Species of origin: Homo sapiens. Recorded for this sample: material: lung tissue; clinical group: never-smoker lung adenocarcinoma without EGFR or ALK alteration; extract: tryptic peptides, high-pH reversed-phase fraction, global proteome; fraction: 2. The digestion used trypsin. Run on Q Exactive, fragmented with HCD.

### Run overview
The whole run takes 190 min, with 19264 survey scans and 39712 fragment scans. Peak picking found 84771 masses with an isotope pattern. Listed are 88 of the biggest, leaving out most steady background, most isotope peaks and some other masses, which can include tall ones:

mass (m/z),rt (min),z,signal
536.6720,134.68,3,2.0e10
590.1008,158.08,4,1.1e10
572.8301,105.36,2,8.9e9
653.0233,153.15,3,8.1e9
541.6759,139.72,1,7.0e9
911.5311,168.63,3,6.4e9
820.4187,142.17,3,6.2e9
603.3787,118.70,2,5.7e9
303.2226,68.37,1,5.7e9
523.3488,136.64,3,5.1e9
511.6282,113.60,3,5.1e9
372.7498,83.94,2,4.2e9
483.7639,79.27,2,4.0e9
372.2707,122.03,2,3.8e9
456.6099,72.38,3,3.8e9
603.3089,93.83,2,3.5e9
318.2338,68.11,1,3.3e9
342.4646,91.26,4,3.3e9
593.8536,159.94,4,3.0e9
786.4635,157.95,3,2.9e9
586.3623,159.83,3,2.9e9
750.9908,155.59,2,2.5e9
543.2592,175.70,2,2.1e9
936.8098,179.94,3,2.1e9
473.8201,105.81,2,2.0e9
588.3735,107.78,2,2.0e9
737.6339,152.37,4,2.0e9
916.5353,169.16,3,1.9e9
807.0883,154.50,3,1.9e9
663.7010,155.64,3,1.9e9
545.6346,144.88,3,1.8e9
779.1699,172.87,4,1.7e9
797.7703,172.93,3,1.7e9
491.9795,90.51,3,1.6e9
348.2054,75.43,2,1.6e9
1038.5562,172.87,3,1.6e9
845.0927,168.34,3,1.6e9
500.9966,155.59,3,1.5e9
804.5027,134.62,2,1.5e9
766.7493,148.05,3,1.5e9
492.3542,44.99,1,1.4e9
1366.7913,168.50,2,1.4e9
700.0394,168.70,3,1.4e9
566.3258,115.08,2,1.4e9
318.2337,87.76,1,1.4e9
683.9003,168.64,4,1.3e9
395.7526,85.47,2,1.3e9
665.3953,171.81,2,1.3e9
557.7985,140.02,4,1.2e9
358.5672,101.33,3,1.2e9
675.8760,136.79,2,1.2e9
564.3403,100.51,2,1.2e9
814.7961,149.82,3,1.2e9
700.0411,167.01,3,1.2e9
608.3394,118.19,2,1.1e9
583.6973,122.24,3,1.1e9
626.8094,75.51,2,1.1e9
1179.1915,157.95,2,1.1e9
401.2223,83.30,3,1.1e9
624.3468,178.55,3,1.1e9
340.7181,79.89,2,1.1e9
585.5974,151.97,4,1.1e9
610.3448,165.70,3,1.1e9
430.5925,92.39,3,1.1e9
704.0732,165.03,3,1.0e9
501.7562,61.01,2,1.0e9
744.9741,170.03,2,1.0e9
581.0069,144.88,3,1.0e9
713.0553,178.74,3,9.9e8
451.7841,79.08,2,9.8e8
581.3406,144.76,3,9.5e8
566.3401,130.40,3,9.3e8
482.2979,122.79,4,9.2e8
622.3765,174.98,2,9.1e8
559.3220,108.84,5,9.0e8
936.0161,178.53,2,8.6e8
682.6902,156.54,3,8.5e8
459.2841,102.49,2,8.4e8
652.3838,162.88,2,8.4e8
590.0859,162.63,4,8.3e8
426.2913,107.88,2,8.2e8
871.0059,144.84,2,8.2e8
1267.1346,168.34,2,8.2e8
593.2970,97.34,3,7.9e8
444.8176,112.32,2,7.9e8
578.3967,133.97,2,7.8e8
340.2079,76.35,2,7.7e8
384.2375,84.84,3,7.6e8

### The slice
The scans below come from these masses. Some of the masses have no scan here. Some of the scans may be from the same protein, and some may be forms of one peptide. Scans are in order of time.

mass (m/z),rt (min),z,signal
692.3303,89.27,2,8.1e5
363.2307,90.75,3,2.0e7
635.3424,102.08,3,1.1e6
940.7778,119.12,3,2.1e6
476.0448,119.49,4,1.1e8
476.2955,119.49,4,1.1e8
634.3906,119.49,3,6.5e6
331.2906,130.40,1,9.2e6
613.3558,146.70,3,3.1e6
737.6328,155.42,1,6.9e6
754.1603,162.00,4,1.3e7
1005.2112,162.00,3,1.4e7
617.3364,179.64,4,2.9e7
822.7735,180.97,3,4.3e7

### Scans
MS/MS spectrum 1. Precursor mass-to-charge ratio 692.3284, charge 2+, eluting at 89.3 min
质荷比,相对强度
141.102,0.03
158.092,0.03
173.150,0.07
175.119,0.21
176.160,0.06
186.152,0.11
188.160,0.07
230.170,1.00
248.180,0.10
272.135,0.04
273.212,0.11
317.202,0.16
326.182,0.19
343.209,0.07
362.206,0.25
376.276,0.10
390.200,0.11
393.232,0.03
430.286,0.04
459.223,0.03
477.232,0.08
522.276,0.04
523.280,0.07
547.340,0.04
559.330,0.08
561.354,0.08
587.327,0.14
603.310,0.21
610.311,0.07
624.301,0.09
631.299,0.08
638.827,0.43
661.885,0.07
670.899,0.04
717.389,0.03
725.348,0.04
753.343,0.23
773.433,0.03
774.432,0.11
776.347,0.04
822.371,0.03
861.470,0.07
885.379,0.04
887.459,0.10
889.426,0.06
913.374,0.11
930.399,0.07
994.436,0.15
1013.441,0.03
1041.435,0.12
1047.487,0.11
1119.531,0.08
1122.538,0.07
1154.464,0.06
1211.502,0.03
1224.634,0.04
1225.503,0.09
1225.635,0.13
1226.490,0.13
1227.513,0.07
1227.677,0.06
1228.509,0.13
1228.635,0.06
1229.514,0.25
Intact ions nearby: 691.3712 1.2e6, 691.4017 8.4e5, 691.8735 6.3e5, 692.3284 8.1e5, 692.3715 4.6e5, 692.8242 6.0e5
Annotation: 158.092 y1-NH3 | 175.119 y1 | 230.170 cleaved tag | 326.182 y3-NH3 | 343.209 y3 | 362.206 a1 | 390.200 b1 | 459.223 b2-H2O | 477.232 b2 | 624.301 b3 | 631.299 y5 | 725.348 a4 | 753.343 b4 | 885.379 a5 | 913.374 b5 | 994.436 y8 | 1013.441 a6 | 1041.435 b6
Call: [TMT6plex]-C[Carbamidomethyl]SFEC[Carbamidomethyl]QPAR
Posterior probability: 0.90

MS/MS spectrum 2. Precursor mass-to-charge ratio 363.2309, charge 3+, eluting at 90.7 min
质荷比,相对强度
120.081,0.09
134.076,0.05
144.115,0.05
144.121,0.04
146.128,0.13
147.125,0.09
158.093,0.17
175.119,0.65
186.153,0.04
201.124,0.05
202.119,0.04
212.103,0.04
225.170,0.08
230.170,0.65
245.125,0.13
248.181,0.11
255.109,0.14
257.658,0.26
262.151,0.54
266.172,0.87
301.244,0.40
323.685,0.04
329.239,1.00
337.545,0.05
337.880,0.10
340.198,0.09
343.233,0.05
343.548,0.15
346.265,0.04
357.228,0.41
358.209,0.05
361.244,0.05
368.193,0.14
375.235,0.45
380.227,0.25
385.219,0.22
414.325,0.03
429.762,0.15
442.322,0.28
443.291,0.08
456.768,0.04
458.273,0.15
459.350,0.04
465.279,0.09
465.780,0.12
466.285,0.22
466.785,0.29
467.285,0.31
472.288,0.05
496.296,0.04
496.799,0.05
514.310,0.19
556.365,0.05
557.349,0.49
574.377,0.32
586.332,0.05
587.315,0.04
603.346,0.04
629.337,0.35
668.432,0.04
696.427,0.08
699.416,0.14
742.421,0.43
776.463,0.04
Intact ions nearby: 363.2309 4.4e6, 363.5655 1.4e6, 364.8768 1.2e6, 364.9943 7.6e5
Annotation: 158.093 y1-NH3 | 175.119 y1 | 201.124 int LS | 230.170 cleaved tag | 245.125 y2-NH3 | 257.658 y4-NH3++ | 262.151 y2 | 266.172 y4++ | 301.244 a1 | 323.685 y5++ | 329.239 b1 | 357.228 b4++ | 358.209 y3-NH3 | 375.235 y3 | 380.227 y6++ | 385.219 int IDR | 414.325 a2 | 442.322 b2 | 514.310 y4-NH3 | 557.349 b3 | 629.337 y5-NH3 | 696.427 b4-NH3 | 742.421 y6-NH3
Call: [TMT6plex]-VIDRLSR
Posterior probability: 0.99

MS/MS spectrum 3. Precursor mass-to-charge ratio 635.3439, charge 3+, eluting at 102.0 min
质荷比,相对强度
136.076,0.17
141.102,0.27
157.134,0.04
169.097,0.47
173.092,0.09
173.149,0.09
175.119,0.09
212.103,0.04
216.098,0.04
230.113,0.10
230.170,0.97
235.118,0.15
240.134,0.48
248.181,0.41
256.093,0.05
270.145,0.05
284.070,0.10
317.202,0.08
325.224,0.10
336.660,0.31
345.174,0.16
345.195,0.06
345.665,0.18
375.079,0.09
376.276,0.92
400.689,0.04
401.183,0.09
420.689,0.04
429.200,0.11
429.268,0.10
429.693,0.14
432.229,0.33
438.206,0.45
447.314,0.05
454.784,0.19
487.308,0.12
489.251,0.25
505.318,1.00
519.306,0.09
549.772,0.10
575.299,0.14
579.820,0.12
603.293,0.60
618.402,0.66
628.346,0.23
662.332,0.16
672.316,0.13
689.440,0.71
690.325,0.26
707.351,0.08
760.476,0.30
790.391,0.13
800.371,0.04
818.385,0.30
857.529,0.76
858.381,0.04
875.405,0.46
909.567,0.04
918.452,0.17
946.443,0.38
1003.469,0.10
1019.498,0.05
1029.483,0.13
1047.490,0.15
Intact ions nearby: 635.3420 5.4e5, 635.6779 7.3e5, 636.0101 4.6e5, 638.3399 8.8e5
Annotation: 141.102 int PA-CO | 169.097 int PA | 173.092 int AT | 212.103 int GAT-H2O | 216.098 int SQ | 230.113 int GAT | 230.170 cleaved tag | 240.134 int PAA | 270.145 int ATP | 317.202 b1 | 376.276 y1 | 429.268 y6++ | 432.229 b2 | 487.308 y2-H2O | 489.251 b3 | 505.318 y2 | 575.299 a4 | 603.293 b4 | 618.402 y3 | 662.332 a5 | 672.316 b5-H2O | 689.440 y4 | 690.325 b5 | 760.476 y5 | 790.391 a6 | 800.371 b6-H2O | 818.385 b6 | 857.529 y6 | 858.381 b7-NH3 | 875.405 b7 | 918.452 a8 | 946.443 b8 | 1019.498 a9 | 1029.483 b9-H2O | 1047.490 b9
Call: [TMT6plex]-SDGNSQGATPAAIEK[TMT6plex]
Posterior probability: 0.99

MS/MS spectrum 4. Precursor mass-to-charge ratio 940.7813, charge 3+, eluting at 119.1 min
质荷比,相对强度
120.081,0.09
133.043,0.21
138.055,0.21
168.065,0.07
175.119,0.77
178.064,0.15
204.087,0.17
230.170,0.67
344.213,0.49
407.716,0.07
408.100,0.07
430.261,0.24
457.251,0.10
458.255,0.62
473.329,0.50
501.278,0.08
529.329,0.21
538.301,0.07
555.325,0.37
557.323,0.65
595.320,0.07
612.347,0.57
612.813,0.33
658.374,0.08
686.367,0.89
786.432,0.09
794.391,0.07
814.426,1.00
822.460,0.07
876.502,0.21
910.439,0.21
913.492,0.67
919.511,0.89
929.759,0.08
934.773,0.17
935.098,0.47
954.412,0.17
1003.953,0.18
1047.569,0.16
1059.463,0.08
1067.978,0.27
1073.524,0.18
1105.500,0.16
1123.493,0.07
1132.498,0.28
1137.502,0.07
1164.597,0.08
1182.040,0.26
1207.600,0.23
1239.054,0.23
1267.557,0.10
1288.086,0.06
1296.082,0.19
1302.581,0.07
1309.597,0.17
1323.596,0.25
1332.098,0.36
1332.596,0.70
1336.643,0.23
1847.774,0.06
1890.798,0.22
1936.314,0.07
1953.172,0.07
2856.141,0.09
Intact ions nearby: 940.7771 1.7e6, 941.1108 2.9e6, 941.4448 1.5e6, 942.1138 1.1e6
Annotation: 120.081 immonium F | 133.043 immonium C(cam) | 175.119 y1 | 230.170 cleaved tag | 344.213 b1 | 408.100 int C[Carbamidomethyl]C[Carbamidomethyl]S | 430.261 a2 | 458.255 b2 | 529.329 a3 | 538.301 y5-NH3 | 555.325 y5 | 557.323 b3 | 595.320 y6-NH3 | 612.347 y6 | 612.813 y11++ | 658.374 a4 | 686.367 b4 | 786.432 a5 | 794.391 y14++ | 814.426 b5 | 822.460 y8-NH3 | 913.492 b6 | 919.511 y9-NH3 | 934.773 precursor-H2O+++ | 935.098 precursor-NH3+++ | 954.412 y16++ | 1003.953 y17++ | 1047.569 y10-NH3 | 1059.463 y18-NH3++ | 1067.978 y18++ | 1073.524 b7 | 1123.493 y19-H2O++ | 1132.498 y19++ | 1182.040 b18++ | 1207.600 y11-NH3 | 1239.054 y21++ | 1302.581 b9-H2O | 1323.596 b21++ | 1336.643 y12-NH3 | 1890.798 y16-NH3
Call: [TMT6plex]-NNVEQVC[Carbamidomethyl]C[Carbamidomethyl]SFEC[Carbamidomethyl]QPARGPP[Oxidation]GLR
Posterior probability: 0.65
Alternatives: something else (0.35)

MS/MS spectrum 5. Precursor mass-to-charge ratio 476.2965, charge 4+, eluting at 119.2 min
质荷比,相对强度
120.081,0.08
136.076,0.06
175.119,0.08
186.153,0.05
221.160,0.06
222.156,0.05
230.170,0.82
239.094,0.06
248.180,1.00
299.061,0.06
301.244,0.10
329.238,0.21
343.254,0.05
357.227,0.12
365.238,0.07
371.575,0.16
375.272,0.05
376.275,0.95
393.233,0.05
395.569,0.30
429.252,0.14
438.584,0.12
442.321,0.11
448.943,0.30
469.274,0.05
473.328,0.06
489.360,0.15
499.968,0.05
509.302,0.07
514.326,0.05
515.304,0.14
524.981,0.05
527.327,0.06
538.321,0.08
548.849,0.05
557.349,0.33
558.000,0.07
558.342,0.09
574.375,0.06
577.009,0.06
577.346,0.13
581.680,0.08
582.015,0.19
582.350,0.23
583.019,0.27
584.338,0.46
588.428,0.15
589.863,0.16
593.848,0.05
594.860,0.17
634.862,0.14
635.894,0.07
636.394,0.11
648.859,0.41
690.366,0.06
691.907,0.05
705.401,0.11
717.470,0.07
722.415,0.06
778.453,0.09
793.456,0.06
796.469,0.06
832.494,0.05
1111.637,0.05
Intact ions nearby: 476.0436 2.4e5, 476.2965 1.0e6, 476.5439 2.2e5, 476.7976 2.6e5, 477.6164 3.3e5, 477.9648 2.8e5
Annotation: 230.170 cleaved tag | 301.244 a1 | 329.238 b1 | 357.227 b4++ | 376.275 y1 | 395.569 b8+++ | 438.584 b9+++ | 442.321 b2 | 448.943 y9+++ | 509.302 b11+++ | 524.981 y11+++ | 538.321 y7++ | 557.349 b3 | 584.338 b8-NH3++ | 588.428 y3 | 594.860 y8++ | 648.859 b9-NH3++ | 705.401 b10-NH3++ | 717.470 y4 | 778.453 y11-NH3++ | 832.494 y5
Call: [TMT6plex]-VIDRLSRDELVK[TMT6plex] via the M+1 peak
Posterior probability: 0.98

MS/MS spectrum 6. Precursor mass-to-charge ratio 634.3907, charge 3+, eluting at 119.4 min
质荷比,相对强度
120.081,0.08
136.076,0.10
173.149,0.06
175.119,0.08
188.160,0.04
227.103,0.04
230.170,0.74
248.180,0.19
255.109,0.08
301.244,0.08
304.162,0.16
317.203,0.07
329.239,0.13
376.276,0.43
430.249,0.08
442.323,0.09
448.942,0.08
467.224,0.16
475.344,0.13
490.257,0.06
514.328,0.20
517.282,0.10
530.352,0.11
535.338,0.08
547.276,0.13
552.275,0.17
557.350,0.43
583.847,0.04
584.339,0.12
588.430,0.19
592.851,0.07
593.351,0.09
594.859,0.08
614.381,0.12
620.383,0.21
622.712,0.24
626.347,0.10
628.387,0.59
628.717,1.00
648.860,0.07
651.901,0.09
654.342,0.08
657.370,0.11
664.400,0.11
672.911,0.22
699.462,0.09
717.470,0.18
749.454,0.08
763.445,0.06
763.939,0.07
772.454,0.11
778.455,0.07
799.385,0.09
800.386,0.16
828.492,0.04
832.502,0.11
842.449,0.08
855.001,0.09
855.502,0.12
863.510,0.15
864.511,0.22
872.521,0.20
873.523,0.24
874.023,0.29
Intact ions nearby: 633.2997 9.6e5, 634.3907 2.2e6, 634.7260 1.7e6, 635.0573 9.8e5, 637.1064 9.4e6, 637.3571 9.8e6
Against scan 2, this peptide measures about 813.48 Da heavier. Recurring here: scan 2's b1, b2 and b3. Shifted by that mass, divided by the ion's charge: scan 2's y4++ to 672.911 (y9++ here).
Annotation: 230.170 cleaved tag | 301.244 a1 | 329.239 b1 | 376.276 y1 | 442.323 b2 | 448.942 y9+++ | 475.344 y2 | 535.338 b7++ | 557.350 b3 | 583.847 b8-H2O++ | 584.339 b8-NH3++ | 588.430 y3 | 592.851 b8++ | 593.351 b8++ 13C | 594.859 y8++ | 628.387 precursor-H2O+++ | 628.717 precursor-NH3+++ | 648.860 b9-NH3++ | 657.370 b9++ | 664.400 y9-NH3++ | 672.911 y9++ | 699.462 y4-H2O | 717.470 y4 | 763.445 b11++ | 778.455 y11-NH3++ | 832.502 y5
Call: [TMT6plex]-VIDRLSRDELVK[TMT6plex]
Posterior probability: 0.99

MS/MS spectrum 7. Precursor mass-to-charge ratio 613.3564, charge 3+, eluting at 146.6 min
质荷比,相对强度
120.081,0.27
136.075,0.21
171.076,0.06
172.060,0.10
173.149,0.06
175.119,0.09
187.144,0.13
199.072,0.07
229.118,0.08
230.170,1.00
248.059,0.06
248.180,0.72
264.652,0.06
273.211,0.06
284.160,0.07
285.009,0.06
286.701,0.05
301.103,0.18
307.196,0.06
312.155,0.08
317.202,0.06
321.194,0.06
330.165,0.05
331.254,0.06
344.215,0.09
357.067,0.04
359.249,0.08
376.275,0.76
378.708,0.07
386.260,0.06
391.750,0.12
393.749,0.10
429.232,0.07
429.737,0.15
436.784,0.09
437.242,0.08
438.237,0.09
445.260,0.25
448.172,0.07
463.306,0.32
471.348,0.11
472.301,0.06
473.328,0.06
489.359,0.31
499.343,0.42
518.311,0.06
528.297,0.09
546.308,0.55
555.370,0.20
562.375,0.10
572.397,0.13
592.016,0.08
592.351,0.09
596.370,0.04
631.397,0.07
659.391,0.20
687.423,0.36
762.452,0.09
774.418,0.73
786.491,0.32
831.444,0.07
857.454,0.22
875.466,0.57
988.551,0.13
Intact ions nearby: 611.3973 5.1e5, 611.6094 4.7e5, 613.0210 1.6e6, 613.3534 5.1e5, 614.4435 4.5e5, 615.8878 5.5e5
Annotation: 230.170 cleaved tag | 312.155 int TID-H2O | 317.202 b1 | 330.165 int TID | 359.249 y1-NH3 | 376.275 y1 | 429.232 int DTIV | 445.260 b2 | 471.348 y2-H2O | 489.359 y2 | 518.311 a3 | 528.297 b3-H2O | 546.308 b3 | 572.397 y3-CH4SO | 592.016 precursor-CH4SO+++ | 592.351 precursor-CH4SO+++ 13C | 631.397 a4 | 659.391 b4 | 687.423 y4-CH4SO | 774.418 b5 | 786.491 y5-CH4SO | 857.454 b6-H2O | 875.466 b6 | 988.551 b7
Call: [TMT6plex]-SQTIDTIVDM[Oxidation]IK[TMT6plex]
Posterior probability: 0.90

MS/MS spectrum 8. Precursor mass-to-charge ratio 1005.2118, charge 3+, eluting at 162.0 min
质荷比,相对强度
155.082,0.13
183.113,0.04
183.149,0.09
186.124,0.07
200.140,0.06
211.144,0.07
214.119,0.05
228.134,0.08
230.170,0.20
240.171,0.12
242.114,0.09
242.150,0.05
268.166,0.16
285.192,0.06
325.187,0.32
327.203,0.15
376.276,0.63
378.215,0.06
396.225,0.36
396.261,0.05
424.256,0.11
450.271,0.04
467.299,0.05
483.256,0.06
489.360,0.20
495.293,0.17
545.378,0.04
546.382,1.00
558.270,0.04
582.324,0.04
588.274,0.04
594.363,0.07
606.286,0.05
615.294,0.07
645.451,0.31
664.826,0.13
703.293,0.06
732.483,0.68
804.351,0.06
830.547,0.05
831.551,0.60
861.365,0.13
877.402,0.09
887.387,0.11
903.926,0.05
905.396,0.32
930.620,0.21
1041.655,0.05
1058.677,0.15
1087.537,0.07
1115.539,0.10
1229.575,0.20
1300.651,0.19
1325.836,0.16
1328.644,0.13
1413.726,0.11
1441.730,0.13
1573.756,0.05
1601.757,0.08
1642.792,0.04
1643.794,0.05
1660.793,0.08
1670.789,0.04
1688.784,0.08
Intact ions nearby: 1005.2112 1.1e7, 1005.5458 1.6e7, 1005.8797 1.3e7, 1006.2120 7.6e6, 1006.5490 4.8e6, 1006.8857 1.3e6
Annotation: 155.082 int PG | 183.149 int PL-CO | 186.124 int NV-CO | 200.140 int LN-CO | 211.144 int PL | 214.119 int NV | 228.134 int LN | 230.170 cleaved tag | 242.114 int SPG | 242.150 int IQ | 268.166 int PGI | 325.187 int PLN | 327.203 int LNV | 376.276 y1 | 396.225 int PGIQ | 424.256 int PLNV | 489.360 y2 | 495.293 int PGIQV | 546.382 y3 | 558.270 b10++ | 588.274 b5 | 594.363 int PGIQVV | 606.286 b11-H2O++ | 615.294 b11++ | 645.451 y4 | 664.826 b12++ | 732.483 y5 | 804.351 b7 | 831.551 y6 | 877.402 a8 | 887.387 b8-H2O | 905.396 b8 | 930.620 y7 | 1041.655 y8-NH3 | 1058.677 y8 | 1087.537 a10 | 1115.539 b10 | 1229.575 b11 | 1300.651 a12 | 1325.836 y11 | 1328.644 b12 | 1413.726 a13 | 1441.730 b13 | 1573.756 a14 | 1601.757 b14 | 1660.793 a15 | 1670.789 b15-H2O | 1688.784 b15
Call: SDTQRDTTPLNVLC[Carbamidomethyl]SPGIQVVSVGIK[TMT6plex]
Posterior probability: 0.99

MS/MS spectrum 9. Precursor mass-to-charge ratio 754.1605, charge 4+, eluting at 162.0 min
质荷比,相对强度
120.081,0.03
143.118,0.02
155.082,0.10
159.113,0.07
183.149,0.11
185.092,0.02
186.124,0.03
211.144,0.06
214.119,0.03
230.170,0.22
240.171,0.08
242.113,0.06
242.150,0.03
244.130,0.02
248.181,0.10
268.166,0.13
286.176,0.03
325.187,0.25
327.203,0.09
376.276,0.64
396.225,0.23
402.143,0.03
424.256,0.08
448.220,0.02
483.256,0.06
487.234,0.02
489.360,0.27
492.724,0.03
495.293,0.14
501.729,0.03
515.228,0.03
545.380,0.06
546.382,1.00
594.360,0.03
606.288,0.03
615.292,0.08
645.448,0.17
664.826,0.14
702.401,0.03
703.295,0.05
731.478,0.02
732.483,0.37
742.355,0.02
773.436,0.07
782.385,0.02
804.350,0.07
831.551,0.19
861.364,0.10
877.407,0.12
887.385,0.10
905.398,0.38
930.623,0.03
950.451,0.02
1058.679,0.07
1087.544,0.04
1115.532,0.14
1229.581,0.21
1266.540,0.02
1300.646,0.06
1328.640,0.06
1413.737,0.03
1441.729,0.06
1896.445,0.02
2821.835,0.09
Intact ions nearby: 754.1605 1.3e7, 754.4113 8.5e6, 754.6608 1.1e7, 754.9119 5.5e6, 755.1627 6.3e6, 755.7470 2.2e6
Same neutral mass as scan 8, at another charge and at about the same time. Shared peaks include scan 8's y1, y2, y3, y4, y5, y6, y7 and y8.
Annotation: 155.082 int PG | 183.149 int PL-CO | 185.092 int SP | 186.124 int NV-CO | 211.144 int PL | 214.119 int NV | 230.170 cleaved tag | 242.113 int SPG | 242.150 int IQ | 244.130 int SVG | 268.166 int PGI | 286.176 int VVS | 325.187 int PLN | 327.203 int LNV | 376.276 y1 | 396.225 int PGIQ | 402.143 int C[Carbamidomethyl]SPG | 424.256 int PLNV | 487.234 int NVLC[Carbamidomethyl] | 489.360 y2 | 492.724 b9-H2O++ | 495.293 int PGIQV | 501.729 b9++ | 546.382 y3 | 594.360 int PGIQVV | 606.288 b11-H2O++ | 615.292 b11++ | 645.448 y4 | 664.826 b12++ | 703.295 b6 | 732.483 y5 | 804.350 b7 | 831.551 y6 | 877.407 a8 | 887.385 b8-H2O | 905.398 b8 | 930.623 y7 | 1058.679 y8 | 1087.544 a10 | 1115.532 b10 | 1229.581 b11 | 1300.646 a12 | 1328.640 b12 | 1413.737 a13 | 1441.729 b13
Call: SDTQRDTTPLNVLC[Carbamidomethyl]SPGIQVVSVGIK[TMT6plex]
Posterior probability: 0.99

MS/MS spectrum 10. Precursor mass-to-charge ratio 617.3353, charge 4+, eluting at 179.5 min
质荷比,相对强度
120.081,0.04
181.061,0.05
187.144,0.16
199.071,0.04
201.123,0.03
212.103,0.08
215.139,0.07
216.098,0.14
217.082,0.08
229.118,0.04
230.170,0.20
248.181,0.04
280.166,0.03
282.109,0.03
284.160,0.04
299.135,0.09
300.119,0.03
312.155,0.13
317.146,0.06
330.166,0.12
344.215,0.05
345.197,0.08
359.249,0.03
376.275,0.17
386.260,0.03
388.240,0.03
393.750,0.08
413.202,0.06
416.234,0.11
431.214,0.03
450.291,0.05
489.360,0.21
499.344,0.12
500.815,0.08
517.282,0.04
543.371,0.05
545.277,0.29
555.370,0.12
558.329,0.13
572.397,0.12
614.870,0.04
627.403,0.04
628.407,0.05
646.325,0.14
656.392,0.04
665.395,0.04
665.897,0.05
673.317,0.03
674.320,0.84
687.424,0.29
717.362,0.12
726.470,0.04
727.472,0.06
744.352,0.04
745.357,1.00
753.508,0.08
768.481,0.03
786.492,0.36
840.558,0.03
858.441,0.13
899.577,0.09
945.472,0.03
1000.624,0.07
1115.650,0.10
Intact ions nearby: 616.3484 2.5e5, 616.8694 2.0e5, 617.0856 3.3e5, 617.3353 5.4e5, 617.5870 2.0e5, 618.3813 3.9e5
Against scan 7, the neutral mass is about 628.26 Da heavier. Recurring here: that scan's y1 and y2. Shifted by that mass: that scan's b1 to 945.472 (b7 here).
Annotation: 187.144 int TI-CO | 199.071 int DT-H2O | 201.123 int IS | 215.139 int TI | 216.098 int SQ | 217.082 int DT | 229.118 int ID | 230.170 cleaved tag | 299.135 int SQT-H2O | 312.155 int TID-H2O | 317.146 int SQT | 330.166 int TID | 345.197 b1 | 359.249 y1-NH3 | 376.275 y1 | 388.240 a2 | 416.234 b2 | 431.214 int TIDT | 489.360 y2 | 517.282 a3 | 545.277 b3 | 572.397 y3-CH4SO | 646.325 a4 | 674.320 b4 | 687.424 y4-CH4SO | 717.362 a5 | 745.357 b5 | 786.492 y5-CH4SO | 858.441 b6 | 899.577 y6-CH4SO | 945.472 b7 | 1000.624 y7-CH4SO | 1115.650 y8-CH4SO
Call: [TMT6plex]-DAEEAISQTIDTIVDM[Oxidation]IK[TMT6plex]
Posterior probability: 0.90

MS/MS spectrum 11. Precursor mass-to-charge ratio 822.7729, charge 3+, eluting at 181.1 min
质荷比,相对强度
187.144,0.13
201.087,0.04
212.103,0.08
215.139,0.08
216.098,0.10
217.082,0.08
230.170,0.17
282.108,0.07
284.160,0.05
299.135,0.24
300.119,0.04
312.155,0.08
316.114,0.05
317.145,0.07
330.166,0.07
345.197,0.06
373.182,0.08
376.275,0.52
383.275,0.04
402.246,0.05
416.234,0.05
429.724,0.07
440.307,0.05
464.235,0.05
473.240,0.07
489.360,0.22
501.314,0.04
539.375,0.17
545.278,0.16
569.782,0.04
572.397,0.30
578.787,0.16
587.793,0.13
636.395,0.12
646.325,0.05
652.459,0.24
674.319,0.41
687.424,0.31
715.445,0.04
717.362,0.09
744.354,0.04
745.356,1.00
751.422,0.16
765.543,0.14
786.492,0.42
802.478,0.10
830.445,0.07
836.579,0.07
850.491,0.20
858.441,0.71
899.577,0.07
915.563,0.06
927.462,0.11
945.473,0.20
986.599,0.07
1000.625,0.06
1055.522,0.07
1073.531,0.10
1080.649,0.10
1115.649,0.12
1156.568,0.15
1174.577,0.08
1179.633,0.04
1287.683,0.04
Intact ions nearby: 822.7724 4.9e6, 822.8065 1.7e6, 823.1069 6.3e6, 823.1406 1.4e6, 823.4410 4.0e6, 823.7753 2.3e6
The same neutral mass as scan 10, at another charge, but 2 min later. Recurring here: that scan's b2, b3, b4, b5, b6, b7, y1 and y2.
Annotation: 187.144 int TI-CO | 201.087 int AE | 215.139 int TI | 216.098 int SQ | 217.082 int DT | 230.170 cleaved tag | 299.135 int SQT-H2O | 312.155 int TID-H2O | 317.145 int SQT | 330.166 int TID | 345.197 b1 | 376.275 y1 | 416.234 b2 | 489.360 y2 | 545.278 b3 | 572.397 y3-CH4SO | 636.395 y3 | 646.325 a4 | 674.319 b4 | 687.424 y4-CH4SO | 717.362 a5 | 745.356 b5 | 751.422 y4 | 786.492 y5-CH4SO | 830.445 a6 | 850.491 y5 | 858.441 b6 | 899.577 y6-CH4SO | 927.462 b7-H2O | 945.473 b7 | 1000.625 y7-CH4SO | 1055.522 b8-H2O | 1073.531 b8 | 1115.649 y8-CH4SO | 1156.568 b9-H2O | 1174.577 b9
Call: [TMT6plex]-DAEEAISQTIDTIVDM[Oxidation]IK[TMT6plex]
Posterior probability: 0.99

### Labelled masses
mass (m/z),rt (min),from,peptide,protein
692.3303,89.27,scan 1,[TMT6plex]-C[Carbamidomethyl]SFEC[Carbamidomethyl]QPAR,COL6A1
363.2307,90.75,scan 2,[TMT6plex]-VIDRLSR,COL6A1
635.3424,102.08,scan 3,[TMT6plex]-SDGNSQGATPAAIEK[TMT6plex],COL6A1
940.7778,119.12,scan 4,[TMT6plex]-NNVEQVC[Carbamidomethyl]C[Carbamidomethyl]SFEC[Carbamidomethyl]QPARGPP[Oxidation]GLR (uncertain),"COL6A1, if the peptide is right"
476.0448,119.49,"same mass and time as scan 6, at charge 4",[TMT6plex]-VIDRLSRDELVK[TMT6plex],COL6A1
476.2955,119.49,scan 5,[TMT6plex]-VIDRLSRDELVK[TMT6plex] via the M+1 peak,COL6A1
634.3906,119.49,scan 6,[TMT6plex]-VIDRLSRDELVK[TMT6plex],COL6A1
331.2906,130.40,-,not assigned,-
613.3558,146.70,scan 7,[TMT6plex]-SQTIDTIVDM[Oxidation]IK[TMT6plex],COL6A1
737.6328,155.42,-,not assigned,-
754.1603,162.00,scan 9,SDTQRDTTPLNVLC[Carbamidomethyl]SPGIQVVSVGIK[TMT6plex],COL6A1
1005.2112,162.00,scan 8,SDTQRDTTPLNVLC[Carbamidomethyl]SPGIQVVSVGIK[TMT6plex],COL6A1
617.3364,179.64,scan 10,[TMT6plex]-DAEEAISQTIDTIVDM[Oxidation]IK[TMT6plex],COL6A1
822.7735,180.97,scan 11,[TMT6plex]-DAEEAISQTIDTIVDM[Oxidation]IK[TMT6plex],COL6A1

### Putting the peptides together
- Scans 1, 2, 3, 5, 6, 7, 8, 9, 10 and 11: 7 peptides of Collagen alpha-1(VI) chain (COL6A1, P12109). These scans cover residues 223-240, 248-256, 641-652, 732-757 and 943-957 of its 1028 residues. Scan 4 may belong here too.